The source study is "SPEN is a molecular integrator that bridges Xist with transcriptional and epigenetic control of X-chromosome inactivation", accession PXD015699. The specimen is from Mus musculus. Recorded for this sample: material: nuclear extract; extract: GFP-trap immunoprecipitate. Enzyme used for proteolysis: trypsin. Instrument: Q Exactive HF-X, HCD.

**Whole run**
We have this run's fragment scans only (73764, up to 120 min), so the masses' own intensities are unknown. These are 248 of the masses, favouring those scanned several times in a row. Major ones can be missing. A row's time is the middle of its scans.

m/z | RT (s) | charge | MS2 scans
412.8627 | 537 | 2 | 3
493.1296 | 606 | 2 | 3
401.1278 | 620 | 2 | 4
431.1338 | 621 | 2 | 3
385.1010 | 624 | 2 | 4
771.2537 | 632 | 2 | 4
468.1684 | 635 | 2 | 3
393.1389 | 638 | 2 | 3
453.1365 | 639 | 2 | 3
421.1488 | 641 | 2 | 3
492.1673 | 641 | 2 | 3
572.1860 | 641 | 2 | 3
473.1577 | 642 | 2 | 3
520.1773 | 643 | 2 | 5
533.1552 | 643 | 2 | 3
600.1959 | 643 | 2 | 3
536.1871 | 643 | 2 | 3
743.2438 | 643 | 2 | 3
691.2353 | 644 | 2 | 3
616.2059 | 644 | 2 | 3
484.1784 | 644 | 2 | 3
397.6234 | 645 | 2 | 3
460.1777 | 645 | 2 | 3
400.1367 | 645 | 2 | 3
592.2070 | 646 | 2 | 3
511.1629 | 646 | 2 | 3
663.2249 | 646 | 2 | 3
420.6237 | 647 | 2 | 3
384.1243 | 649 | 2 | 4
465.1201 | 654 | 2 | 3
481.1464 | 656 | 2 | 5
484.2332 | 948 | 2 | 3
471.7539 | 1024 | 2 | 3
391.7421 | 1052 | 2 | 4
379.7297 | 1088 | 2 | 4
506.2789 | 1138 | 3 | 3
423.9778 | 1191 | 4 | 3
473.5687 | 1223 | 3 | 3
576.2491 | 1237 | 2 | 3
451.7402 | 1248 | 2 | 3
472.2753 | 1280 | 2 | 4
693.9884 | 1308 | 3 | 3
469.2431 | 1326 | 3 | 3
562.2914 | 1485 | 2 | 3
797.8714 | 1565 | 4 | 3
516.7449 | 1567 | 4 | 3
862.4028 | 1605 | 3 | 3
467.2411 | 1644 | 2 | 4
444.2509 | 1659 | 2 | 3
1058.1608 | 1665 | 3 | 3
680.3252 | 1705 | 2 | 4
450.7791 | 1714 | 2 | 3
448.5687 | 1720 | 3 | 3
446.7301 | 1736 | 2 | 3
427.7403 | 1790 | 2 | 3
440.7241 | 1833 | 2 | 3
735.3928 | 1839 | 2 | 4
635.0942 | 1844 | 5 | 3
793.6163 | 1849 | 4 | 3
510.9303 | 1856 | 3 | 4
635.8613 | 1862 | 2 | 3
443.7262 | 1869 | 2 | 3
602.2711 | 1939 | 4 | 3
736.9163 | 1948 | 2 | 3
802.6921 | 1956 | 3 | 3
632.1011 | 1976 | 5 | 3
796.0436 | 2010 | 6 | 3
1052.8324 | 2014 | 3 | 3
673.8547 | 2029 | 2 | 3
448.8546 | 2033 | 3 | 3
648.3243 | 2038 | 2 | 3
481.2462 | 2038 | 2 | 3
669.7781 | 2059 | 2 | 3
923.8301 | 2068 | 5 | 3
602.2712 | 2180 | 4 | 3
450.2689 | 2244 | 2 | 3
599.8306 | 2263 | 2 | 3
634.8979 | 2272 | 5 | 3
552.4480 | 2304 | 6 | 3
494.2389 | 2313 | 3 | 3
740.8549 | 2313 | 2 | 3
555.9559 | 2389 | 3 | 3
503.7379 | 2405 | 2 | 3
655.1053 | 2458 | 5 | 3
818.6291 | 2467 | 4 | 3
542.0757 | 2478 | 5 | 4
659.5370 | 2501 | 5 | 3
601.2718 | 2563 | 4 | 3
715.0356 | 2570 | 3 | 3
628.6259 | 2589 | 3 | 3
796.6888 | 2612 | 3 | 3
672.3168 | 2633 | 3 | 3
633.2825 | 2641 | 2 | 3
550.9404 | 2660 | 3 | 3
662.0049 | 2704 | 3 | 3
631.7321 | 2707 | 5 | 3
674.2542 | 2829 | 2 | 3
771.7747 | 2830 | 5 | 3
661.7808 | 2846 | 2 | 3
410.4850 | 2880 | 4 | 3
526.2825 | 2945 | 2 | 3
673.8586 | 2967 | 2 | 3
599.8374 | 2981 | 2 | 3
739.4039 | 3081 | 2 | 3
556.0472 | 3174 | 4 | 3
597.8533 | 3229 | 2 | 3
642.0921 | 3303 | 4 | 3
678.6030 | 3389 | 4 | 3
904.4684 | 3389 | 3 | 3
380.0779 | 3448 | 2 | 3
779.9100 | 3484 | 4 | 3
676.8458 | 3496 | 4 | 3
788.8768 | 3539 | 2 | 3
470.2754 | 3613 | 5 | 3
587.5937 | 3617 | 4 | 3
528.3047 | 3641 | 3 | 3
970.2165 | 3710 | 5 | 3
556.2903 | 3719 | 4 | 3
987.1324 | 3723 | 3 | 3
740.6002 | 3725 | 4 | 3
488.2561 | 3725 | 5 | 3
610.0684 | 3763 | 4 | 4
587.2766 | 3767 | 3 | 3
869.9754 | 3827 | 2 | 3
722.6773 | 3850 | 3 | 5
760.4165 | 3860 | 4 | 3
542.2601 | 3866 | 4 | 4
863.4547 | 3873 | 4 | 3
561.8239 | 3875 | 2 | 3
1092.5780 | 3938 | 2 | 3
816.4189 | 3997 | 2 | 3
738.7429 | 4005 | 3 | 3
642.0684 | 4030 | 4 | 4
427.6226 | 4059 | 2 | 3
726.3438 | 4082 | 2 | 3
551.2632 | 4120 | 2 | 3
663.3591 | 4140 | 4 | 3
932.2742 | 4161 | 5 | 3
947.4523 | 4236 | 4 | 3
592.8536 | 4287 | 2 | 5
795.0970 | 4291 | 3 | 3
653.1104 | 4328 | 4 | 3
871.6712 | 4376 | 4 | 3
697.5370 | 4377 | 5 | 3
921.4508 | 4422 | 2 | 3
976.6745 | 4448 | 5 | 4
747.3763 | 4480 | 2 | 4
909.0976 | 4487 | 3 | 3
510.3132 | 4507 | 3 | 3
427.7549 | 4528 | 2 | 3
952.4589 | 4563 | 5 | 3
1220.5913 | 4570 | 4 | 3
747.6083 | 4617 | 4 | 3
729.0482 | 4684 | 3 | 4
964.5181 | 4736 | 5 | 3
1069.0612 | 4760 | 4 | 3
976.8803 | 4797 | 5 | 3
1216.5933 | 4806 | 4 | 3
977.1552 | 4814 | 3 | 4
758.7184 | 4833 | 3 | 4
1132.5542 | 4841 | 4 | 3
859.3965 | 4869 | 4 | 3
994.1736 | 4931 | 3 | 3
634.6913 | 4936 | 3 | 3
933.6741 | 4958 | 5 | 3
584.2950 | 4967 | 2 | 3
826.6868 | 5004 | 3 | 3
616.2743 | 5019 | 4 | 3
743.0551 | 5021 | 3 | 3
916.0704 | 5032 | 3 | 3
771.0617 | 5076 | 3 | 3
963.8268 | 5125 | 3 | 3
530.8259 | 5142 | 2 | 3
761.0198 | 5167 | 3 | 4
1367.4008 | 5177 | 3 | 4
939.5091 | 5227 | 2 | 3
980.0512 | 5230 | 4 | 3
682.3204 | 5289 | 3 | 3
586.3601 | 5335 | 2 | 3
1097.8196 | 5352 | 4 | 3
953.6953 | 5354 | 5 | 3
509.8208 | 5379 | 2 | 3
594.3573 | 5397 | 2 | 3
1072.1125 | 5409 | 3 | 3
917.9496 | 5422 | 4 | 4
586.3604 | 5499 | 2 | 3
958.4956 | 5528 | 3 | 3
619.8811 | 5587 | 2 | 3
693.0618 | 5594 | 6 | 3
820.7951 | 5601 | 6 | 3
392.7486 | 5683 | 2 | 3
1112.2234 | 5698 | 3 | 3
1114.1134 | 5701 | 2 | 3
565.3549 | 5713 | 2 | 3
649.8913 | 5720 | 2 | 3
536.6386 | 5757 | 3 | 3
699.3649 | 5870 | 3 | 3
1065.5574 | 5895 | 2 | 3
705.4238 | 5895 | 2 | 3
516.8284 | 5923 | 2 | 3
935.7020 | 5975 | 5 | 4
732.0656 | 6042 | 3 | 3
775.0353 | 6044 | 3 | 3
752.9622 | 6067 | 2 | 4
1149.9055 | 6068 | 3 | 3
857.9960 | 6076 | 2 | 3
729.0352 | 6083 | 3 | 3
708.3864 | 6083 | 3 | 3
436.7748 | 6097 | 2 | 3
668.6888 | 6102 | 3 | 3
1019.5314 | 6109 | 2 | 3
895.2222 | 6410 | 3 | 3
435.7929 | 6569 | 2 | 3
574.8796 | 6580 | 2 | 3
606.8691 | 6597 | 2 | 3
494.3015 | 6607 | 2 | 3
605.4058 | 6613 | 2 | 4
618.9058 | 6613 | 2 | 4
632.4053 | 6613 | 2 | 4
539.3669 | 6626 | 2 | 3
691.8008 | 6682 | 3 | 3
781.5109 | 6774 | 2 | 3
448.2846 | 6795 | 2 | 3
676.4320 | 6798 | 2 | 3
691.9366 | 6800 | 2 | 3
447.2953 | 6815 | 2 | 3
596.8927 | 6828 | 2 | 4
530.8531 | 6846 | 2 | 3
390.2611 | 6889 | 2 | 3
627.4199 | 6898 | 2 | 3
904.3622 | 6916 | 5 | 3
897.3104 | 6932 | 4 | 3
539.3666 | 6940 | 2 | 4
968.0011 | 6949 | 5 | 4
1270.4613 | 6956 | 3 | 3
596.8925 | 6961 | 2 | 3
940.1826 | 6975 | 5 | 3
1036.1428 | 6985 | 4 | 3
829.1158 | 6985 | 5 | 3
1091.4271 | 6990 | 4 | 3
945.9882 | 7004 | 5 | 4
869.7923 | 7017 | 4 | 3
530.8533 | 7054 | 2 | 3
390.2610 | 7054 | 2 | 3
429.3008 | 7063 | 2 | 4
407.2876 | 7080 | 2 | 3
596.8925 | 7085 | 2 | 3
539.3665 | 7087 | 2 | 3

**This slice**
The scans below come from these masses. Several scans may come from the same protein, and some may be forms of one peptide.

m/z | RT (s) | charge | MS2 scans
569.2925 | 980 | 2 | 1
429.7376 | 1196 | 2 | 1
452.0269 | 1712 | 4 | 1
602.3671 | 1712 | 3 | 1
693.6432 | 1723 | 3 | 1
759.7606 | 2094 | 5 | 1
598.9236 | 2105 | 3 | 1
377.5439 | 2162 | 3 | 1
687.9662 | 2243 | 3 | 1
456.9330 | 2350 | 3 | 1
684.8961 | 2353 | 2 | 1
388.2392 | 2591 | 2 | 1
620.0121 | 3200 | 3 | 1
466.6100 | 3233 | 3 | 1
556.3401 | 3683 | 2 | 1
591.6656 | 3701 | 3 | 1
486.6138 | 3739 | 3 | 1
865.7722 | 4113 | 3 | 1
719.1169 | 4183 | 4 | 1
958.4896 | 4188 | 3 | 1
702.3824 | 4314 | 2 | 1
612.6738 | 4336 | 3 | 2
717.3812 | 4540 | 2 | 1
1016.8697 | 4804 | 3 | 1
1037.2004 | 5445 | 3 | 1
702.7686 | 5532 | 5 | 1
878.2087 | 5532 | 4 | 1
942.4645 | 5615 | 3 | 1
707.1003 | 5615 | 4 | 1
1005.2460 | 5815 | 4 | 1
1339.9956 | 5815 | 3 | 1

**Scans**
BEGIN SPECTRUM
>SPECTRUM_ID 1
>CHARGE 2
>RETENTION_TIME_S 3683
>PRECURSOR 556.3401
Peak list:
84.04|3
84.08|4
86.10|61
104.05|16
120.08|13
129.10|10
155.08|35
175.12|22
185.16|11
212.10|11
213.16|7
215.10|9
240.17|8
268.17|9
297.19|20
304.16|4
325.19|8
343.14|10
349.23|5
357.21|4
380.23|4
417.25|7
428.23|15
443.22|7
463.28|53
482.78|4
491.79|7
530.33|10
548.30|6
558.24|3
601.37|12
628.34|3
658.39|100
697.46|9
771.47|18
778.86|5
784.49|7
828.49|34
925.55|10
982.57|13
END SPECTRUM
Best match: VDISPVLLQK
Assignment confidence: 90%
Other contenders: none found
Protein: Double-strand break repair protein MRE11 (Mre11, Q61216)
Assigned peaks:
* 697.46 = y_6
* 349.23 = y_6(2+)
* 784.49 = y_7
* 215.10 = b_2
* 129.10 = y_1-18
* 84.04 = imm(Q-17)
* 84.08 = imm(K-17)
* 86.10 = imm(L/I)
Likely co-fragmented peptide: MGPGIGAILER (2+, m/z 557.31): y_1 175.12, y_2 304.16, b_4 343.14, y_3 417.25, y_4 530.33, y_5 601.37, y_6 658.39, y_7 771.47, y_8 828.49, y_9 925.55, y_10 982.57

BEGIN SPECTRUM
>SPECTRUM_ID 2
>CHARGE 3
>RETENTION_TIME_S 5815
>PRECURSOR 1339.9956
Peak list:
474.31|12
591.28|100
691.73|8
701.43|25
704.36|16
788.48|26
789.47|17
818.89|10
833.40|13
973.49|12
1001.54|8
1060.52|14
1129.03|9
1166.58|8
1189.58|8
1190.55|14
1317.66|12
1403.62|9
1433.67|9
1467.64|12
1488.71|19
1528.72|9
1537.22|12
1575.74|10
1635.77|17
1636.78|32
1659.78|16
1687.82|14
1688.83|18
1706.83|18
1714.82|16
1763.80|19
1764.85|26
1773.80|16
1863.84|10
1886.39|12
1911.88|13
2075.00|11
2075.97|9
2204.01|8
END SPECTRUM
Best match: KVFVGGLSPDTSEEQIKEYFGAFGEIENIELPMDTK
Assignment confidence: 90%
Other contenders: none found
Protein: Heterogeneous nuclear ribonucleoprotein D-like (Hnrnpdl, Q9Z130)
Assigned peaks:
* 591.28 = y_5
* 704.36 = y_6
* 833.40 = y_7
* 1060.52 = y_9
* 1189.58 = y_10
* 1488.71 = y_13
* 1635.77 = y_14
* 1706.83 = y_15
* 474.31 = b_4
* 701.43 = b_7
* 788.48 = b_8
* 1317.66 = b_13
* 1688.83 = y_15-18
* 1763.80 = y_32-18(2+)
* 1636.78 = y_14 iso1

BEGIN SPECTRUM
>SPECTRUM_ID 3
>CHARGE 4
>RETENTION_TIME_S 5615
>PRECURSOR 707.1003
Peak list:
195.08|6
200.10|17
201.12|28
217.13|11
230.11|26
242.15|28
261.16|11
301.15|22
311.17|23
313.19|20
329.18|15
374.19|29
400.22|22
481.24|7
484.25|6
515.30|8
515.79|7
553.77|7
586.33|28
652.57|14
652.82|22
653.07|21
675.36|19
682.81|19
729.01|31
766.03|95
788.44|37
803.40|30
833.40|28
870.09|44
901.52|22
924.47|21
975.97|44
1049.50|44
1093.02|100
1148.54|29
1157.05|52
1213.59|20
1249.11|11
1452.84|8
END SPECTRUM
Best match: VTQAIQSFCLEKIEEMLDSAERER
Assignment confidence: 99%
Other contenders: none found
Protein: Double-strand break repair protein MRE11 (Mre11, Q61216)
Assigned peaks:
* 374.19 = y_6(2+)
* 553.77 = y_9(2+)
* 682.81 = y_11(2+)
* 803.40 = y_13(2+)
* 924.47 = y_15(2+)
* 975.97 = y_16(2+)
* 1049.50 = y_17(2+)
* 1093.02 = y_18(2+)
* 729.01 = y_18(3+)
* 1157.05 = y_19(2+)
* 1213.59 = y_20(2+)
* 1249.11 = y_21(2+)
* 201.12 = b_2
* 329.18 = b_3
* 400.22 = b_4
* 1148.54 = y_19-17(2+)
* 311.17 = b_3-18
* 200.10 = int(QA)
* 230.11 = int(TQ)
* 242.15 = int(IQ)
* 301.15 = int(TQA)
* 313.19 = int(QAI)

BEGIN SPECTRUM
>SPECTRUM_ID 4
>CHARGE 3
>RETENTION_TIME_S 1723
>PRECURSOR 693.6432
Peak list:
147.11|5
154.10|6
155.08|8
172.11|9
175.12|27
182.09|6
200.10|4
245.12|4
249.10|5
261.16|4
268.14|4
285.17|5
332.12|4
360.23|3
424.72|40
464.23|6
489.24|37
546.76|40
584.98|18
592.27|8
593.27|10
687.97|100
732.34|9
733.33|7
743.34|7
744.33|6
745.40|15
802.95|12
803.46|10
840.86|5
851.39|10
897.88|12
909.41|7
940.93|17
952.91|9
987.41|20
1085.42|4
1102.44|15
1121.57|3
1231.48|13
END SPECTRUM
Best match: QRNTNEEDDEVREAMSR
Assignment confidence: 99%
Other contenders: none found
Protein: Double-strand break repair protein MRE11 (Mre11, Q61216)
Assigned peaks:
* 175.12 = y_1
* 464.23 = y_4
* 593.27 = y_5
* 424.72 = y_7(2+)
* 489.24 = y_8(2+)
* 546.76 = y_9(2+)
* 840.86 = y_14(2+)
* 897.88 = y_15(2+)
* 285.17 = b_2
* 743.34 = b_6
* 987.41 = b_8
* 1102.44 = b_9
* 1231.48 = b_10
* 952.91 = b_16(2+)
* 245.12 = y_2-17
* 732.34 = y_6-17
* 268.14 = b_2-17
* 1085.42 = b_9-17
* 687.97 = precursor-17(3+)

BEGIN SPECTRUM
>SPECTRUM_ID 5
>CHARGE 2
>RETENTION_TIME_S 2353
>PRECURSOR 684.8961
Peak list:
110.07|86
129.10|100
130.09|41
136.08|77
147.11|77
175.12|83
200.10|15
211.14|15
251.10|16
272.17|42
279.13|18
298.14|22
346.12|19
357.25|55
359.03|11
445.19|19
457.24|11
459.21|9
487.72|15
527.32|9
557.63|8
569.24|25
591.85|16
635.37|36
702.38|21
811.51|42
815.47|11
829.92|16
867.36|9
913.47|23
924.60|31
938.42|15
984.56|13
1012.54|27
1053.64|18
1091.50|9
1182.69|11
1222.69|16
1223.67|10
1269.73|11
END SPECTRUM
Best match: VSEELQARVPLK
Assignment confidence: 99%
Other contenders: none found
Protein: G2/mitotic-specific cyclin-B1 (Ccnb1, P24860)
Assigned peaks:
* 147.11 = y_1
* 357.25 = y_3
* 811.51 = y_7
* 924.60 = y_8
* 1053.64 = y_9
* 527.32 = y_9(2+)
* 1182.69 = y_10
* 591.85 = y_10(2+)
* 1269.73 = y_11
* 635.37 = y_11(2+)
* 445.19 = b_4
* 913.47 = b_8
* 457.24 = b_8(2+)
* 1012.54 = b_9
* 1222.69 = b_11
* 129.10 = y_1-18
* 130.09 = y_1-17
* 298.14 = b_3-18
* 984.56 = a_9
* 200.10 = int(QA)
* 211.14 = int(PL)
* 346.12 = int(SEE)
* 459.21 = int(SEEL)

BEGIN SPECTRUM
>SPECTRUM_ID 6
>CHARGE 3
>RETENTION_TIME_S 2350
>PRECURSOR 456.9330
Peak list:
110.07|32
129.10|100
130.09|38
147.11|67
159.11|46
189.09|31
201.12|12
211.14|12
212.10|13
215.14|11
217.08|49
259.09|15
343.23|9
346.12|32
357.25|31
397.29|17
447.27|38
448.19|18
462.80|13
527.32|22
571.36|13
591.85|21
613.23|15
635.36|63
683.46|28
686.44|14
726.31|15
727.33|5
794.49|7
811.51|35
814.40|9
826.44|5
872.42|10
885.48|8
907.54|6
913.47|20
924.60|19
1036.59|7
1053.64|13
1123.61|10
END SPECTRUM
The same neutral mass as scan 5, in a different charge state and at about the same time. Shared peaks include that scan's y_1, y_3, y_7, y_8, y_9, y_9(2+), y_10(2+) and y_11(2+).
Best match: VSEELQARVPLK
Assignment confidence: 99%
Other contenders: none found
Protein: G2/mitotic-specific cyclin-B1 (Ccnb1, P24860)
Assigned peaks:
* 147.11 = y_1
* 357.25 = y_3
* 683.46 = y_6
* 811.51 = y_7
* 924.60 = y_8
* 462.80 = y_8(2+)
* 1053.64 = y_9
* 527.32 = y_9(2+)
* 591.85 = y_10(2+)
* 635.36 = y_11(2+)
* 913.47 = b_8
* 129.10 = y_1-18
* 130.09 = y_1-17
* 794.49 = y_7-17
* 159.11 = a_2
* 885.48 = a_8
* 189.09 = int(SE-28)
* 211.14 = int(PL)
* 217.08 = int(SE)
* 259.09 = int(EE)
* 346.12 = int(SEE)

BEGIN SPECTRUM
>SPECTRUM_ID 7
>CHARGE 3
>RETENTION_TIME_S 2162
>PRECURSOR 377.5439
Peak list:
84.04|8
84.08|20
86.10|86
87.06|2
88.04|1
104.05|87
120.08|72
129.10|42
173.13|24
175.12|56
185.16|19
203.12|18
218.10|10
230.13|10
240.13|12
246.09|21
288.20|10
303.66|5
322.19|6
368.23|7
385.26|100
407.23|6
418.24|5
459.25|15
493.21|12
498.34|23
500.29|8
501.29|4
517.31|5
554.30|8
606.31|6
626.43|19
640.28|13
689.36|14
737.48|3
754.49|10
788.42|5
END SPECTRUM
Best match: MNMQKLPLR
Assignment confidence: 99%
Other contenders: none found
Protein: Double-strand break repair protein MRE11 (Mre11, Q61216)
Assigned peaks:
* 175.12 = y_1
* 288.20 = y_2
* 385.26 = y_3
* 498.34 = y_4
* 626.43 = y_5
* 754.49 = y_6
* 500.29 = y_8(2+)
* 246.09 = b_2
* 368.23 = y_3-17
* 218.10 = a_2
* 501.29 = int(MQKL)
* 84.04 = imm(Q-17)
* 84.08 = imm(K-17)
* 86.10 = imm(L/I)
* 87.06 = imm(N)
* 104.05 = imm(M)

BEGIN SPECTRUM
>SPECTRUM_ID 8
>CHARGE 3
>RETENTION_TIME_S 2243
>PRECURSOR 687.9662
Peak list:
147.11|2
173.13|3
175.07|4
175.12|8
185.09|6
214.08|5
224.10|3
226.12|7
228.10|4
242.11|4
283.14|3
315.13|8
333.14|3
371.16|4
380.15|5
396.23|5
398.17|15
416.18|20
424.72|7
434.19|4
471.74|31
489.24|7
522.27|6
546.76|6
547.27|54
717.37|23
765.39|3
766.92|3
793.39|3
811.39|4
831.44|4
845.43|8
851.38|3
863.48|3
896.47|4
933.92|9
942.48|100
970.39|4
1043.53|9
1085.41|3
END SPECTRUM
Against scan 4, the neutral mass is about 17.03 Da lighter. Shared peaks include scan 4's y_1, y_7(2+), y_8(2+) and y_9(2+). Shifted by that mass: scan 4's b_8 to 970.39, b_9 to 1085.41.
Best match: [Gln->pyro-Glu]-QRNTNEEDDEVREAMSR
Assignment confidence: 90%
Other contenders: none found
Protein: Double-strand break repair protein MRE11 (Mre11, Q61216)
Assigned peaks:
* 175.12 = y_1
* 424.72 = y_7(2+)
* 489.24 = y_8(2+)
* 546.76 = y_9(2+)
* 970.39 = b_8
* 1085.41 = b_9
* 224.10 = y_4-17(2+)
Likely co-fragmented peptide: SSGTTPQGLPGSMR (2+, m/z 688.33): b_2 175.07, b_4 333.14, b_5 434.19, y_5 547.27, y_7 717.37, y_8 845.43, y_9 942.48, y_10 1043.53

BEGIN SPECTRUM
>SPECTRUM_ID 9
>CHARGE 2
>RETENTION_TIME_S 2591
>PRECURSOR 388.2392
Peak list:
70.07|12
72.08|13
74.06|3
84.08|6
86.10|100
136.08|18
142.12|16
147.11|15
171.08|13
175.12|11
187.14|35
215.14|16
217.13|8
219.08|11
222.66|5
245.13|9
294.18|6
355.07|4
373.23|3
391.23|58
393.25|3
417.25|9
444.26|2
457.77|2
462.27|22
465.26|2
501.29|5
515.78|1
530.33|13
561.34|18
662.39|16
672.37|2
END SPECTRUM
Best match: LTVAPFK
Assignment confidence: 99%
Other contenders: none found
Protein: Lamina-associated polypeptide 2, isoforms alpha/zeta (Tmpo, Q61033)
Assigned peaks:
* 147.11 = y_1
* 294.18 = y_2
* 391.23 = y_3
* 462.27 = y_4
* 561.34 = y_5
* 662.39 = y_6
* 215.14 = b_2
* 373.23 = y_3-18
* 444.26 = y_4-18
* 187.14 = a_2
* 217.13 = int(PF-28)
* 245.13 = int(PF)
* 70.07 = imm(P)
* 72.08 = imm(V)
* 74.06 = imm(T)
* 84.08 = imm(K-17)
* 86.10 = imm(L/I)

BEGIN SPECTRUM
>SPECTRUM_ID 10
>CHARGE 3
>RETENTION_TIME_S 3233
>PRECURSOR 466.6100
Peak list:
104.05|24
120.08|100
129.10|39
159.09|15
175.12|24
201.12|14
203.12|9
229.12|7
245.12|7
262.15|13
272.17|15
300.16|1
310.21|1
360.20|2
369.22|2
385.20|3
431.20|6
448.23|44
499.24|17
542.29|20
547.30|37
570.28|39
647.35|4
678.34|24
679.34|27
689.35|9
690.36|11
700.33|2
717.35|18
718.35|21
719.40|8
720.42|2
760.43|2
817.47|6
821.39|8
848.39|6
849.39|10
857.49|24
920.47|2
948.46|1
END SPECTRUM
Best match: VEALKPLFVEPR
Assignment confidence: 99%
Other contenders: none found
Protein: Regulator of telomere elongation helicase 1 (Rtel1, Q0VGM9)
Assigned peaks:
* 175.12 = y_1
* 272.17 = y_2
* 647.35 = y_5
* 760.43 = y_6
* 857.49 = y_7
* 229.12 = b_2
* 300.16 = b_3
* 201.12 = a_2
* 120.08 = imm(F)

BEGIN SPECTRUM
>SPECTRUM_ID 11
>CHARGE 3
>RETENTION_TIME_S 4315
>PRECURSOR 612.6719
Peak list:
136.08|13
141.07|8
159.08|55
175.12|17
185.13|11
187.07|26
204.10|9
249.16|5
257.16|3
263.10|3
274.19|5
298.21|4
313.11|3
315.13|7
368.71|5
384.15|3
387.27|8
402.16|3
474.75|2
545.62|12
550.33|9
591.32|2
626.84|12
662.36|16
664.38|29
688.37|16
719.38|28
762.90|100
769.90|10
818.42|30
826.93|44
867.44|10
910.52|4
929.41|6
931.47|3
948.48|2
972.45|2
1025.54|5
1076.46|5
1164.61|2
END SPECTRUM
Best match: LALYGLGSIPDERLYR
Assignment confidence: 90%
Other contenders: none found
Protein: Double-strand break repair protein MRE11 (Mre11, Q61216)
Assigned peaks:
* 175.12 = y_1
* 368.71 = y_5(2+)
* 948.48 = y_7
* 474.75 = y_7(2+)
* 688.37 = y_12(2+)
* 769.90 = y_13(2+)
* 185.13 = b_2
* 298.21 = b_3
* 719.38 = y_5-17
* 931.47 = y_7-17
* 136.08 = imm(Y)
Likely co-fragmented peptide: DAQSNAARDFVNYLVR (3+, m/z 613.64): b_2 187.07, y_2 274.19, b_3 315.13, y_3 387.27, b_4 402.16, y_4 550.33, y_5 664.38, y_7 910.52, b_9 929.41, y_8 1025.54

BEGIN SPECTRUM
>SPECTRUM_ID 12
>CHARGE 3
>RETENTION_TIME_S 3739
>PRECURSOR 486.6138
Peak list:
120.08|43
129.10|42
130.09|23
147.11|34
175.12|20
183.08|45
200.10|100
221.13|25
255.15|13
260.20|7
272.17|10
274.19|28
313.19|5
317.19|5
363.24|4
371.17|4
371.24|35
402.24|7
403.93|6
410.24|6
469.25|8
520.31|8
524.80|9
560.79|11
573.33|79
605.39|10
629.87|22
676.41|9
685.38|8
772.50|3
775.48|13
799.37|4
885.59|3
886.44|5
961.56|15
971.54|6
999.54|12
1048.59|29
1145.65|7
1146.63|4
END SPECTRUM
Best match: AQLPSWVRPYLK
Assignment confidence: 99%
Other contenders: none found
Protein: Regulator of telomere elongation helicase 1 (Rtel1, Q0VGM9)
Assigned peaks:
* 147.11 = y_1
* 260.20 = y_2
* 520.31 = y_4
* 676.41 = y_5
* 775.48 = y_6
* 961.56 = y_7
* 1048.59 = y_8
* 524.80 = y_8(2+)
* 1145.65 = y_9
* 573.33 = y_9(2+)
* 629.87 = y_10(2+)
* 200.10 = b_2
* 313.19 = b_3
* 129.10 = y_1-18
* 130.09 = y_1-17
* 685.38 = y_11-17(2+)
* 183.08 = b_2-17
* 371.17 = int(PSW)

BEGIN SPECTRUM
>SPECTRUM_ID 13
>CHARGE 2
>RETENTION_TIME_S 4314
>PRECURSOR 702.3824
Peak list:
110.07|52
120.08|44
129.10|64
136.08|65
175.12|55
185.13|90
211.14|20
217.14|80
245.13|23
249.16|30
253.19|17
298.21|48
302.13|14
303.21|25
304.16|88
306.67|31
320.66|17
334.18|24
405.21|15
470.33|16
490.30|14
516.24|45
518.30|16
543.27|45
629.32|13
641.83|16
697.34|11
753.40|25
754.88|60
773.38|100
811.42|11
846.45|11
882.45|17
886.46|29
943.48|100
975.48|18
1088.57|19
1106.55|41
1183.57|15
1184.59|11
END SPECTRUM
Compared with scan 11, the neutral mass is about 432.24 Da lighter. Shared peaks include scan 11's b_2, b_3 and y_1. Shifted by that mass: that scan's y_7 to 516.24 (y_4 here).
Best match: LALYGLGSIPDER
Assignment confidence: 99%
Other contenders: none found
Protein: Double-strand break repair protein MRE11 (Mre11, Q61216)
Assigned peaks:
* 175.12 = y_1
* 304.16 = y_2
* 516.24 = y_4
* 629.32 = y_5
* 773.38 = y_7
* 886.46 = y_8
* 943.48 = y_9
* 1106.55 = y_10
* 185.13 = b_2
* 298.21 = b_3
* 518.30 = b_5
* 490.30 = a_5
* 211.14 = int(IP)
* 334.18 = int(LYG)
* 405.21 = int(ALYG)
* 136.08 = imm(Y)
Likely co-fragmented peptide: AREWPLETAELPEGHLEDWLEKR (4+, m/z 701.86): y_2 303.21, b_4 543.27, b_6 753.40, y_6 846.45, b_7 882.45, y_8 1088.57

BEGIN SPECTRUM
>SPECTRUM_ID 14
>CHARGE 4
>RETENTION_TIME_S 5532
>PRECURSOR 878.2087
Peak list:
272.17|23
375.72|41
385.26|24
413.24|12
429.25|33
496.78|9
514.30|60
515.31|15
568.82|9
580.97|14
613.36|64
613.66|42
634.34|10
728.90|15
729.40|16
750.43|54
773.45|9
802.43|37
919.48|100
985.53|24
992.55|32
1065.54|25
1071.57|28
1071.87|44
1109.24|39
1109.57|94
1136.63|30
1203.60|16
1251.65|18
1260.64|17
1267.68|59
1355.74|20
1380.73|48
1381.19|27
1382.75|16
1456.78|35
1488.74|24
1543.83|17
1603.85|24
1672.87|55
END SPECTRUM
Best match: AILDIERPDLMIYEPHFTYSLLEHVELPR
Assignment confidence: 99%
Other contenders: none found
Protein: Dematin (Dmtn, Q9WV69)
Assigned peaks:
* 272.17 = y_2
* 385.26 = y_3
* 514.30 = y_4
* 613.36 = y_5
* 750.43 = y_6
* 375.72 = y_6(2+)
* 992.55 = y_8
* 496.78 = y_8(2+)
* 1355.74 = y_11
* 1456.78 = y_12
* 728.90 = y_12(2+)
* 1603.85 = y_13
* 802.43 = y_13(2+)
* 580.97 = y_14(3+)
* 919.48 = y_15(2+)
* 1065.54 = y_17(2+)
* 1109.24 = y_27(3+)
* 413.24 = b_4
* 1136.63 = b_10
* 568.82 = b_10(2+)
* 1267.68 = b_11
* 634.34 = b_11(2+)
* 1543.83 = b_13
* 1672.87 = b_14
* 729.40 = y_12(2+) iso1
* 1109.57 = y_27(3+) iso1

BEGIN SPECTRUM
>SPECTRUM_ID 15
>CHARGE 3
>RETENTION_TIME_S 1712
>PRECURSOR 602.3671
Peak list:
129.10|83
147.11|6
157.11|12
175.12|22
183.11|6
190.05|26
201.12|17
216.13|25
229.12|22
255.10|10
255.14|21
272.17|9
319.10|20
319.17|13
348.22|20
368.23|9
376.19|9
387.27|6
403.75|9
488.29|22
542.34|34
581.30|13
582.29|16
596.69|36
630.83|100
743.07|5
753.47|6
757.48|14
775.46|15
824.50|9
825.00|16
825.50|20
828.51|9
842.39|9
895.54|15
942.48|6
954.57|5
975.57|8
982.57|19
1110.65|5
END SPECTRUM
Best match: RVPVTVTAASKPGLRPR
Assignment confidence: 99%
Other contenders: none found
Protein: G2/mitotic-specific cyclin-B1 (Ccnb1, P24860)
Assigned peaks:
* 175.12 = y_1
* 272.17 = y_2
* 348.22 = y_6(2+)
* 775.46 = y_15(2+)
* 825.00 = y_16(2+)
* 753.47 = b_7
* 824.50 = b_8
* 895.54 = b_9
* 982.57 = b_10
* 1110.65 = b_11
* 157.11 = y_1-18
* 255.14 = y_2-17
* 368.23 = b_7-18(2+)
* 403.75 = b_8-18(2+)
* 954.57 = a_10
* 596.69 = precursor-17(3+)
* 825.50 = y_16(2+) iso1

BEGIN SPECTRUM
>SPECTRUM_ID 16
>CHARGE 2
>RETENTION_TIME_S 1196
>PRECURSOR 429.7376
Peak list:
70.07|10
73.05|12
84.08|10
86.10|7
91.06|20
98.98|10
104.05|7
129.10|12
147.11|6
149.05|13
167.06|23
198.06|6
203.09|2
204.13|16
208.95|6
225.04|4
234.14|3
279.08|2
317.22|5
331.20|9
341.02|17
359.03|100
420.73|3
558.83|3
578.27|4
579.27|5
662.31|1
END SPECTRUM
Best match: AQTSPGLGK
Assignment confidence: 90%
Other contenders: none found
Protein: Thioredoxin reductase 3 (Txnrd3, Q99MD6)
Assigned peaks:
* 147.11 = y_1
* 204.13 = y_2
* 317.22 = y_3
* 129.10 = y_1-18
* 420.73 = precursor-18(2+)
* 70.07 = imm(P)
* 84.08 = imm(K-17)
* 86.10 = imm(L/I)

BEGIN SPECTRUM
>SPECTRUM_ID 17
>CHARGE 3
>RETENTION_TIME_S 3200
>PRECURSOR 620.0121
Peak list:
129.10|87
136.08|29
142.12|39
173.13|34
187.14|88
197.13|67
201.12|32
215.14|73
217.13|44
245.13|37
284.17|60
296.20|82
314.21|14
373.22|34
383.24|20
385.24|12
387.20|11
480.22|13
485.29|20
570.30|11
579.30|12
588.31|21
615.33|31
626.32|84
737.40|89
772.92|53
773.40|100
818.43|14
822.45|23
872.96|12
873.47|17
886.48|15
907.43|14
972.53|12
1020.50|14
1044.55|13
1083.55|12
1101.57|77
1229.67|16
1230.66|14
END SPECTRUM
Best match: LTVAPFKGGTLFGGEVHK
Assignment confidence: 99%
Other contenders: none found
Protein: Lamina-associated polypeptide 2, isoforms alpha/zeta (Tmpo, Q61033)
Assigned peaks:
* 284.17 = y_2
* 383.24 = y_3
* 626.32 = y_6
* 773.40 = y_7
* 387.20 = y_7(2+)
* 886.48 = y_8
* 1044.55 = y_10
* 1101.57 = y_11
* 1229.67 = y_12
* 615.33 = y_12(2+)
* 737.40 = y_14(2+)
* 772.92 = y_15(2+)
* 822.45 = y_16(2+)
* 872.96 = y_17(2+)
* 215.14 = b_2
* 314.21 = b_3
* 385.24 = b_4
* 129.10 = y_1-18
* 1083.55 = y_11-18
* 197.13 = b_2-18
* 296.20 = b_3-18
* 187.14 = a_2
* 173.13 = int(TV-28)
* 201.12 = int(TV)
* 217.13 = int(PF-28)
* 245.13 = int(PF)
* 373.22 = int(PFK)
* 588.31 = int(PFKGGT)
* 873.47 = y_17(2+) iso1

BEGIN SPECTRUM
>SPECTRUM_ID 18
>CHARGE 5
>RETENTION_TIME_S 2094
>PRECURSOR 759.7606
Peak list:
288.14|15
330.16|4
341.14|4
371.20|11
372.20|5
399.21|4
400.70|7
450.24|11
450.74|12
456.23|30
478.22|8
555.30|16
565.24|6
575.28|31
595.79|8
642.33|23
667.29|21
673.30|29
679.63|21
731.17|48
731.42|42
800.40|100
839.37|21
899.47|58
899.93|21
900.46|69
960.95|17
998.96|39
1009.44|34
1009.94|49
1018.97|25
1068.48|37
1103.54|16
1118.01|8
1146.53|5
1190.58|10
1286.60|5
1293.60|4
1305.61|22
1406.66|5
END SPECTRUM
Best match: no reliable match

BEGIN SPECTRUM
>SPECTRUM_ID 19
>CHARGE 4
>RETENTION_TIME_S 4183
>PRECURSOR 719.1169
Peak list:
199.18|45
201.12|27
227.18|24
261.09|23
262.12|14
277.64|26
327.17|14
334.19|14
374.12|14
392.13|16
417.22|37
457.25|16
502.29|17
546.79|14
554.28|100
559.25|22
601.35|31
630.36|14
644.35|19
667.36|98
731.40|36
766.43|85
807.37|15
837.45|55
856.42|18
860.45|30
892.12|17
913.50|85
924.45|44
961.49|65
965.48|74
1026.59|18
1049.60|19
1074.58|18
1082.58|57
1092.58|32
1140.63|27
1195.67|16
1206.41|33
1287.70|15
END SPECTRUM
Best match: VTMLRPKEDENSWFNLFVIHQNR
Assignment confidence: 90%
Other contenders: none found
Protein: Double-strand break repair protein MRE11 (Mre11, Q61216)
Assigned peaks:
* 417.22 = y_3
* 554.28 = y_4
* 277.64 = y_4(2+)
* 667.36 = y_5
* 334.19 = y_5(2+)
* 766.43 = y_6
* 913.50 = y_7
* 457.25 = y_7(2+)
* 1026.59 = y_8
* 1140.63 = y_9
* 1287.70 = y_10
* 644.35 = y_10(2+)
* 201.12 = b_2
* 601.35 = b_5
* 924.45 = b_15(2+)
* 262.12 = int(FN)
* 374.12 = int(EDE)

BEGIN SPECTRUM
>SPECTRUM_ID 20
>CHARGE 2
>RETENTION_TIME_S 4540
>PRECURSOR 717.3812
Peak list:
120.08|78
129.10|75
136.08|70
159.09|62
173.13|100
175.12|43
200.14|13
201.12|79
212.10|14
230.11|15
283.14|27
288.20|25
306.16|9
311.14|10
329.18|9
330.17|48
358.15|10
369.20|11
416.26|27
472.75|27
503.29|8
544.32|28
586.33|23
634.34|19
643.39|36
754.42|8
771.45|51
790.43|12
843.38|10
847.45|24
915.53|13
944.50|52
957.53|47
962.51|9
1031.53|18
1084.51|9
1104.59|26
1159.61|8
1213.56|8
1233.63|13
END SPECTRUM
Best match: SLEFWQVQGLAR
Assignment confidence: 99%
Other contenders: none found
Protein: Regulator of telomere elongation helicase 1 (Rtel1, Q0VGM9)
Assigned peaks:
* 175.12 = y_1
* 416.26 = y_4
* 544.32 = y_5
* 643.39 = y_6
* 771.45 = y_7
* 957.53 = y_8
* 1104.59 = y_9
* 1233.63 = y_10
* 201.12 = b_2
* 330.17 = b_3
* 754.42 = y_7-17
* 173.13 = a_2
* 120.08 = imm(F)
* 159.09 = imm(W)
Likely co-fragmented peptide: GVTQSLGSMMQSPGGVMQSLR (3+, m/z 717.68): y_2 288.20, y_4 503.29, y_5 634.34, y_7 790.43, y_8 847.45, y_9 944.50, y_10 1031.53

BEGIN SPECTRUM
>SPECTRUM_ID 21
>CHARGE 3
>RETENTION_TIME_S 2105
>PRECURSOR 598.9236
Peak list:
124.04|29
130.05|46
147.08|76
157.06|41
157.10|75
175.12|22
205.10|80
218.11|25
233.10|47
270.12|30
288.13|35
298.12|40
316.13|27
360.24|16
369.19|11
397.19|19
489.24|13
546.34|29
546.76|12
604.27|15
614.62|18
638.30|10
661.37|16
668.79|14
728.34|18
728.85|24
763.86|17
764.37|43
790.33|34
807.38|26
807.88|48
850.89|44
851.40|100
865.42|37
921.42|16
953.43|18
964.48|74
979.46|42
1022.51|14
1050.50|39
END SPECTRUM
Compared with scan 4, this peptide measures about 284.16 Da lighter. Recurring here: scan 4's y_1, y_8(2+) and y_9(2+).
Best match: NTNEEDDEVREAMSR
Assignment confidence: 90%
Other contenders: none found
Protein: Double-strand break repair protein MRE11 (Mre11, Q61216)
Assigned peaks:
* 175.12 = y_1
* 489.24 = y_8(2+)
* 546.76 = y_9(2+)
* 604.27 = y_10(2+)
* 668.79 = y_11(2+)
* 790.33 = y_13(2+)
* 288.13 = y_5-18(2+)

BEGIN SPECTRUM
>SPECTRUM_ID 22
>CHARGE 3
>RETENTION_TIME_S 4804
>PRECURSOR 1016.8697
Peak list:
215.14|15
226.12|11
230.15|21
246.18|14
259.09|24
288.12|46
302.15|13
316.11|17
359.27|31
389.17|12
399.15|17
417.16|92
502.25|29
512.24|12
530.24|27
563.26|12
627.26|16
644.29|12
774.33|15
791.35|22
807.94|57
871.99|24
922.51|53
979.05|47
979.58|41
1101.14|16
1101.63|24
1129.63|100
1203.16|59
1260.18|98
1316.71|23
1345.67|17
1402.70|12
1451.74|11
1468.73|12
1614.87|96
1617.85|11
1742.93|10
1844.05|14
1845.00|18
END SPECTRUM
Best match: TGEEINFGMLITKP[Oxidation]ASE[Methyl]GATLRVEDLVK
Assignment confidence: 40%
Other contenders: something unlisted, probability 60%
Protein: Double-strand break repair protein MRE11 (Mre11, Q61216), if the peptide is right
Assigned peaks:
* 246.18 = y_2
* 359.27 = y_3
* 1614.87 = y_15
* 807.94 = y_15(2+)
* 871.99 = y_16(2+)
* 922.51 = y_17(2+)
* 979.05 = y_18(2+)
* 1129.63 = y_21(2+)
* 1203.16 = y_22(2+)
* 1260.18 = y_23(2+)
* 1316.71 = y_24(2+)
* 288.12 = b_3
* 417.16 = b_4
* 530.24 = b_5
* 644.29 = b_6
* 791.35 = b_7
* 1345.67 = b_25(2+)
* 1451.74 = b_27(2+)
* 399.15 = b_4-18
* 512.24 = b_5-18
* 627.26 = b_6-17
* 774.33 = b_7-17
* 389.17 = a_4
* 502.25 = a_5
* 215.14 = int(IT)
* 230.15 = int(TK)
* 259.09 = int(EE)
* 302.15 = int(GML)
* 316.11 = int(GEE)

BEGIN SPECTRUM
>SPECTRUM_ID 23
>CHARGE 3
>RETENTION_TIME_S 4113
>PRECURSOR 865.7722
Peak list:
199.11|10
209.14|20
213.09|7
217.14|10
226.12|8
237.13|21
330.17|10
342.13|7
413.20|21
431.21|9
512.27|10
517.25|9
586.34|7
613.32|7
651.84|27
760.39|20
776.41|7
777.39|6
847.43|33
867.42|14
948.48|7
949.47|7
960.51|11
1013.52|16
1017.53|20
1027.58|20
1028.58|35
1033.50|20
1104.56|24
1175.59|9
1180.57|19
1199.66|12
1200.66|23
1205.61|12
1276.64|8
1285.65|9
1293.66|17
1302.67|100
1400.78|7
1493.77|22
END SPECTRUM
Best match: QAGFKESDVAFIPTSGLSGENLTAR
Assignment confidence: 90%
Other contenders: none found
Protein: HBS1-like protein (Hbs1l, Q69ZS7)
Assigned peaks:
* 760.39 = y_7
* 847.43 = y_8
* 960.51 = y_9
* 1017.53 = y_10
* 1104.56 = y_11
* 1205.61 = y_12
* 1302.67 = y_13
* 651.84 = y_13(2+)
* 1033.50 = b_10
* 517.25 = b_10(2+)
* 1180.57 = b_11
* 1293.66 = b_12
* 1175.59 = b_23(2+)
* 1285.65 = y_13-17
* 199.11 = int(PT)

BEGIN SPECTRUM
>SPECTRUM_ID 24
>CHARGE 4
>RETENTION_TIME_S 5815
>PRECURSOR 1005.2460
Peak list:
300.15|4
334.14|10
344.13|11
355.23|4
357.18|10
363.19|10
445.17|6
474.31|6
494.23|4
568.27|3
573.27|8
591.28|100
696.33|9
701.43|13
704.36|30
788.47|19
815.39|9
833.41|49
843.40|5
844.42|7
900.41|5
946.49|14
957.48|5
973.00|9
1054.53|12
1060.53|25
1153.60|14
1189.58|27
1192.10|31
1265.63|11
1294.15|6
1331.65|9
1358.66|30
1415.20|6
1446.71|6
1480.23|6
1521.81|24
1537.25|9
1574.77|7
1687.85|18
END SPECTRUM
Same neutral mass as scan 2, at another charge and at about the same time. Recurring here: scan 2's b_4, b_7, b_8, y_5, y_6, y_7, y_9 and y_10.
Best match: KVFVGGLSPDTSEEQIKEYFGAFGEIENIELPMDTK
Assignment confidence: 99%
Other contenders: none found
Protein: Heterogeneous nuclear ribonucleoprotein D-like (Hnrnpdl, Q9Z130)
Assigned peaks:
* 363.19 = y_3
* 494.23 = y_4
* 591.28 = y_5
* 704.36 = y_6
* 833.41 = y_7
* 946.49 = y_8
* 1060.53 = y_9
* 1189.58 = y_10
* 474.31 = b_4
* 701.43 = b_7
* 788.47 = b_8
* 1446.71 = b_14
* 1574.77 = b_15
* 1687.85 = b_16
* 973.00 = b_18(2+)
* 1054.53 = b_19(2+)
* 1192.10 = b_22(2+)
* 1265.63 = b_23(2+)
* 1294.15 = b_24(2+)
* 1358.66 = b_25(2+)
* 1415.20 = b_26(2+)
* 573.27 = y_5-18
* 300.15 = int(GEI)
* 334.14 = int(FGE)
* 344.13 = int(PMD)
* 357.18 = int(IEN)
* 445.17 = int(PMDT)
* 568.27 = int(KEYF)

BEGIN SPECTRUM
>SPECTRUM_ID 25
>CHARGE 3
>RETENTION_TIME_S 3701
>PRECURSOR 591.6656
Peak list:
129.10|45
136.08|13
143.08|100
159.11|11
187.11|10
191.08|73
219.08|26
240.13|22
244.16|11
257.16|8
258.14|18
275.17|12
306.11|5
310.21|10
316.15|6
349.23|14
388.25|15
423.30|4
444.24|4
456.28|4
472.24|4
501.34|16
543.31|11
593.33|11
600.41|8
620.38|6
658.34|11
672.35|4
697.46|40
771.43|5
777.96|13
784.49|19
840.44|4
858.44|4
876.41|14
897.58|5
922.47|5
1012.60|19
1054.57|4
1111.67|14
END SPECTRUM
Relative to scan 1, this peptide measures about 661.31 Da heavier. Recurring here: that scan's y_6, y_6(2+) and y_7. Moved by the same mass: scan 1's b_2 to 876.41 (b_8 here).
Best match: SMSVEKVDISPVLLQK
Assignment confidence: 99%
Other contenders: none found
Protein: Double-strand break repair protein MRE11 (Mre11, Q61216)
Assigned peaks:
* 275.17 = y_2
* 388.25 = y_3
* 501.34 = y_4
* 600.41 = y_5
* 697.46 = y_6
* 349.23 = y_6(2+)
* 784.49 = y_7
* 897.58 = y_8
* 1012.60 = y_9
* 1111.67 = y_10
* 620.38 = y_11(2+)
* 777.96 = y_14(2+)
* 219.08 = b_2
* 306.11 = b_3
* 876.41 = b_8
* 129.10 = y_1-18
* 257.16 = y_2-18
* 258.14 = y_2-17
* 191.08 = a_2
* 159.11 = int(SV-28)
* 187.11 = int(SV)
* 310.21 = int(PVL)
* 316.15 = int(SVE)
* 423.30 = int(PVLL)
* 444.24 = int(SVEK)
* 456.28 = int(VEKV)
* 472.24 = int(EKVD)

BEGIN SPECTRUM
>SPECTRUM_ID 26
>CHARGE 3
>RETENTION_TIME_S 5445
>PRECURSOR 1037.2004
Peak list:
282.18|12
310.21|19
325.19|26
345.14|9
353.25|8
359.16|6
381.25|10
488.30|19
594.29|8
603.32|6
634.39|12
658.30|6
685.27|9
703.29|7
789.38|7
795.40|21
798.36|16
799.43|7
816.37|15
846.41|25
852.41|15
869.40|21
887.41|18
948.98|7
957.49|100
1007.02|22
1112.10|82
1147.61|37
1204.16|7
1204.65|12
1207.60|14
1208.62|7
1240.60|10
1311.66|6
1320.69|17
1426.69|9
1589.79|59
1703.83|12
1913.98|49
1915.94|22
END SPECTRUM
Best match: GTAETDQLAPIVPLNPGDLTFLGGEDGQKR
Assignment confidence: 90%
Other contenders: none found
Protein: Mediator of RNA polymerase II transcription subunit 12 (Med12, A2AGH6)
Assigned peaks:
* 488.30 = y_4
* 603.32 = y_5
* 789.38 = y_7
* 846.41 = y_8
* 1207.60 = y_11
* 1320.69 = y_12
* 1589.79 = y_15
* 795.40 = y_15(2+)
* 1703.83 = y_16
* 852.41 = y_16(2+)
* 1913.98 = y_18
* 957.49 = y_18(2+)
* 1007.02 = y_19(2+)
* 1112.10 = y_21(2+)
* 1147.61 = y_22(2+)
* 1204.16 = y_23(2+)
* 359.16 = b_4
* 703.29 = b_7
* 816.37 = b_8
* 887.41 = b_9
* 948.98 = y_18-17(2+)
* 685.27 = b_7-18
* 798.36 = b_8-18
* 869.40 = b_9-18
* 282.18 = int(LAP)
* 310.21 = int(PIV)
* 325.19 = int(PLN)
* 345.14 = int(TDQ)
* 381.25 = int(APIV)
* 594.29 = int(PLNPGD)
* 634.39 = int(PIVPLN)

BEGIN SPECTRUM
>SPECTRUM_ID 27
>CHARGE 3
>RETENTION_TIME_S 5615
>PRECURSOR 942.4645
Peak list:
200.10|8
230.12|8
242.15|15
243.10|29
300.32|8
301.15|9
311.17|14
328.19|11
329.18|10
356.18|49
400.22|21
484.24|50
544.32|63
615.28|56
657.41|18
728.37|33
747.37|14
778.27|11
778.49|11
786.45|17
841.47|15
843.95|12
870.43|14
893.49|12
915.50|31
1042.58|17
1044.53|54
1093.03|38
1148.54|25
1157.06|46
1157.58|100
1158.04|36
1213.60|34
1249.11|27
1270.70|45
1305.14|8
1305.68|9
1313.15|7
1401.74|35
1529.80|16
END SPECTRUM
Same neutral mass as scan 3, at another charge and at about the same time. The peaks in common include that scan's b_3, b_4, y_18(2+), y_19(2+), y_20(2+) and y_21(2+).
Best match: VTQAIQSFCLEKIEEMLDSAERER
Assignment confidence: 90%
Other contenders: none found
Protein: Double-strand break repair protein MRE11 (Mre11, Q61216)
Assigned peaks:
* 747.37 = y_6
* 1093.03 = y_18(2+)
* 1157.06 = y_19(2+)
* 1213.60 = y_20(2+)
* 1249.11 = y_21(2+)
* 1313.15 = y_22(2+)
* 329.18 = b_3
* 400.22 = b_4
* 1148.54 = y_19-17(2+)
* 311.17 = b_3-18
* 301.15 = int(TQA)

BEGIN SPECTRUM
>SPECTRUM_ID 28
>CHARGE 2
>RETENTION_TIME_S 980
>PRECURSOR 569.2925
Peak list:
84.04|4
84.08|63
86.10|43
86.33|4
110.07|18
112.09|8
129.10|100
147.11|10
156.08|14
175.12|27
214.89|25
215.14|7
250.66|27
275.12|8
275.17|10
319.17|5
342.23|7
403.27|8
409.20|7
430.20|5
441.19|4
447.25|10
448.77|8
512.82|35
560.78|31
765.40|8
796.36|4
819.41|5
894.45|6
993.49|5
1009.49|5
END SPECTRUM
Best match: KGRGFGSEGSR
Assignment confidence: 70%
Other contenders: something unlisted, probability 30%
Protein: a variant or close relative of RNA-binding protein 8A (Rbm8a, Q9CWZ3), if the peptide is right
Assigned peaks:
* 175.12 = y_1
* 319.17 = y_3
* 796.36 = y_8
* 1009.49 = y_10
* 342.23 = b_3
* 819.41 = b_8
* 430.20 = y_4-18
* 560.78 = precursor-17(2+)
* 84.04 = imm(E-18)
* 84.08 = imm(K-17)
* 112.09 = imm(R-17)

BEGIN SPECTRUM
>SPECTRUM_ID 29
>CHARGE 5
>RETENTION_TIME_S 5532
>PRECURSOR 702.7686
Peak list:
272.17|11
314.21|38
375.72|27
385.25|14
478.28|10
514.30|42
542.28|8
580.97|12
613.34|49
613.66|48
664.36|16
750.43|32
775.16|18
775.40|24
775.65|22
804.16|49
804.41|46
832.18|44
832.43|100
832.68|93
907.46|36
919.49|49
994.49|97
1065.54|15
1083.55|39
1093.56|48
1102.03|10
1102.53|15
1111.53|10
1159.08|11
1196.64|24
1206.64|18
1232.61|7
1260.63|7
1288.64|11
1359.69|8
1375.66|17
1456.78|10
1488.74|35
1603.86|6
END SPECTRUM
The same neutral mass as scan 14, at another charge and at about the same time. Recurring here: scan 14's y_4, y_6, y_6(2+), y_12, y_13, y_14(3+), y_15(2+) and y_17(2+).
Best match: AILDIERPDLMIYEPHFTYSLLEHVELPR
Assignment confidence: 90%
Other contenders: none found
Protein: Dematin (Dmtn, Q9WV69)
Assigned peaks:
* 272.17 = y_2
* 385.25 = y_3
* 514.30 = y_4
* 750.43 = y_6
* 375.72 = y_6(2+)
* 1456.78 = y_12
* 1603.86 = y_13
* 580.97 = y_14(3+)
* 919.49 = y_15(2+)
* 1065.54 = y_17(2+)

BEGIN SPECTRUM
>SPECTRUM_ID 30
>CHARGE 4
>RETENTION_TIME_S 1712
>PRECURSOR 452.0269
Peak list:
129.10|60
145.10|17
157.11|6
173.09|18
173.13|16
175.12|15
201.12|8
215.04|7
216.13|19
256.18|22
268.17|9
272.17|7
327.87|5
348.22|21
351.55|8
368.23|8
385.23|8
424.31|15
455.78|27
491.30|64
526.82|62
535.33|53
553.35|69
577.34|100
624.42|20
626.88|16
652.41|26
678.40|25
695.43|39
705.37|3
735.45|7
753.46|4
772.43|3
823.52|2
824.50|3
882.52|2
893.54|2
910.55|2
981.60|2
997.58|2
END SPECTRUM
Same neutral mass as scan 15, in a different charge state and at about the same time. Recurring here: scan 15's b_7, b_8, y_1, y_2 and y_6(2+).
Best match: RVPVTVTAASKPGLRPR
Assignment confidence: 99%
Other contenders: none found
Protein: G2/mitotic-specific cyclin-B1 (Ccnb1, P24860)
Assigned peaks:
* 175.12 = y_1
* 272.17 = y_2
* 695.43 = y_6
* 348.22 = y_6(2+)
* 910.55 = y_8
* 455.78 = y_8(2+)
* 981.60 = y_9
* 491.30 = y_9(2+)
* 327.87 = y_9(3+)
* 526.82 = y_10(2+)
* 351.55 = y_10(3+)
* 577.34 = y_11(2+)
* 385.23 = y_11(3+)
* 626.88 = y_12(2+)
* 256.18 = b_2
* 553.35 = b_5
* 652.41 = b_6
* 753.46 = b_7
* 824.50 = b_8
* 157.11 = y_1-18
* 678.40 = y_6-17
* 893.54 = y_8-17
* 535.33 = b_5-18
* 268.17 = b_5-18(2+)
* 735.45 = b_7-18
* 368.23 = b_7-18(2+)
* 624.42 = a_6
* 145.10 = int(TA-28)
* 173.09 = int(TA)
* 173.13 = int(VT-28)
* 201.12 = int(VT)
* 216.13 = int(SK)

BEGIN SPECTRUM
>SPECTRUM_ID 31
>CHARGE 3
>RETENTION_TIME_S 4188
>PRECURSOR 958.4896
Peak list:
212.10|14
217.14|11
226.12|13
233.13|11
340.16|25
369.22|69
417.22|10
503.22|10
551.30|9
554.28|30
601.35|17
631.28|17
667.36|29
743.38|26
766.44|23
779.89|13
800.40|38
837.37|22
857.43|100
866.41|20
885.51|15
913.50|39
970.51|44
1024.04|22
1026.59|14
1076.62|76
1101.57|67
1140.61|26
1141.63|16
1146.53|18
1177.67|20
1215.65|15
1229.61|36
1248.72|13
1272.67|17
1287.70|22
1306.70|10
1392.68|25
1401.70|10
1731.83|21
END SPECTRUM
Same neutral mass as scan 19, in a different charge state and at about the same time. Shared peaks include scan 19's b_5, y_3, y_4, y_5, y_6, y_7, y_8 and y_10.
Best match: VTMLRPKEDENSWFNLFVIHQNR
Assignment confidence: 90%
Other contenders: none found
Protein: Double-strand break repair protein MRE11 (Mre11, Q61216)
Assigned peaks:
* 417.22 = y_3
* 554.28 = y_4
* 667.36 = y_5
* 766.44 = y_6
* 913.50 = y_7
* 1026.59 = y_8
* 1287.70 = y_10
* 601.35 = b_5
Likely co-fragmented peptide: HELLLGAAGAGPGAGPQQATPGALLQAGPPR (3+, m/z 958.52): y_3 369.22, y_11 1076.62, y_12 1177.67, b_14 1215.65, b_15 1272.67

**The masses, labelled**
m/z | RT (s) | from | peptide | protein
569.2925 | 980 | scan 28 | KGRGFGSEGSR (uncertain) | a variant or close relative of Rbm8a, if the peptide is right
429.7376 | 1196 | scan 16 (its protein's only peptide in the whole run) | AQTSPGLGK | Txnrd3 (rests on one peptide)
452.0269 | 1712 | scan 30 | RVPVTVTAASKPGLRPR | Ccnb1
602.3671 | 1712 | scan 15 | RVPVTVTAASKPGLRPR | Ccnb1
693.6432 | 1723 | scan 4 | QRNTNEEDDEVREAMSR | Mre11
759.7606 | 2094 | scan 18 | not assigned | -
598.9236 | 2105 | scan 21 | NTNEEDDEVREAMSR | Mre11
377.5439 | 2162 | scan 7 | MNMQKLPLR | Mre11
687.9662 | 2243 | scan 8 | [Gln->pyro-Glu]-QRNTNEEDDEVREAMSR | Mre11
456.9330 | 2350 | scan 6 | VSEELQARVPLK | Ccnb1
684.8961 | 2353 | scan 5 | VSEELQARVPLK | Ccnb1
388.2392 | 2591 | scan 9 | LTVAPFK | Tmpo
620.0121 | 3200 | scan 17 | LTVAPFKGGTLFGGEVHK | Tmpo
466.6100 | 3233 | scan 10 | VEALKPLFVEPR | Rtel1
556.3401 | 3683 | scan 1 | VDISPVLLQK | Mre11
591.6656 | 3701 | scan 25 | SMSVEKVDISPVLLQK | Mre11
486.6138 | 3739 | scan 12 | AQLPSWVRPYLK | Rtel1
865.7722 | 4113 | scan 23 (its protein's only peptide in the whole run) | QAGFKESDVAFIPTSGLSGENLTAR | Hbs1l (rests on one peptide)
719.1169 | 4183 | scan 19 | VTMLRPKEDENSWFNLFVIHQNR | Mre11
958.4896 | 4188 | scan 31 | VTMLRPKEDENSWFNLFVIHQNR | Mre11
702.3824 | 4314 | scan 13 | LALYGLGSIPDER | Mre11
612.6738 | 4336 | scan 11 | LALYGLGSIPDERLYR | Mre11
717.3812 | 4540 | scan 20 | SLEFWQVQGLAR | Rtel1
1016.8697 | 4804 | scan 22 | TGEEINFGMLITKP[Oxidation]ASE[Methyl]GATLRVEDLVK (only a guess) | Mre11, if the peptide is right
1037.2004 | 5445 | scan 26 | GTAETDQLAPIVPLNPGDLTFLGGEDGQKR | Med12
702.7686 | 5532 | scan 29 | AILDIERPDLMIYEPHFTYSLLEHVELPR | Dmtn
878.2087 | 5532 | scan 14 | AILDIERPDLMIYEPHFTYSLLEHVELPR | Dmtn
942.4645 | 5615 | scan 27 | VTQAIQSFCLEKIEEMLDSAERER | Mre11
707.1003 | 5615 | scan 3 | VTQAIQSFCLEKIEEMLDSAERER | Mre11
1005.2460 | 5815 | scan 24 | KVFVGGLSPDTSEEQIKEYFGAFGEIENIELPMDTK | Hnrnpdl
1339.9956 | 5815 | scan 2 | KVFVGGLSPDTSEEQIKEYFGAFGEIENIELPMDTK | Hnrnpdl

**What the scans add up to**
- Scans 1, 3, 4, 7, 8, 11, 13, 19, 21, 25, 27 and 31: 9 peptides of Double-strand break repair protein MRE11 (Mre11, Q61216). These scans cover residues 156-171, 176-191, 198-220, 294-302, 328-351 and 510-526 of its 706 residues. Scan 22 may belong here too.
- Scans 5, 6, 15 and 30: 2 peptides of G2/mitotic-specific cyclin-B1 (Ccnb1, P24860). These scans cover residues 26-42 and 52-63 of its 430 residues.
- Scans 9 and 17: 2 peptides of Lamina-associated polypeptide 2, isoforms alpha/zeta (Tmpo, Q61033). These scans cover residues 667-684 of its 693 residues.
- Scans 10, 12 and 20: 3 peptides of Regulator of telomere elongation helicase 1 (Rtel1, Q0VGM9). These scans cover residues 569-580, 582-593 and 722-733 of its 1203 residues.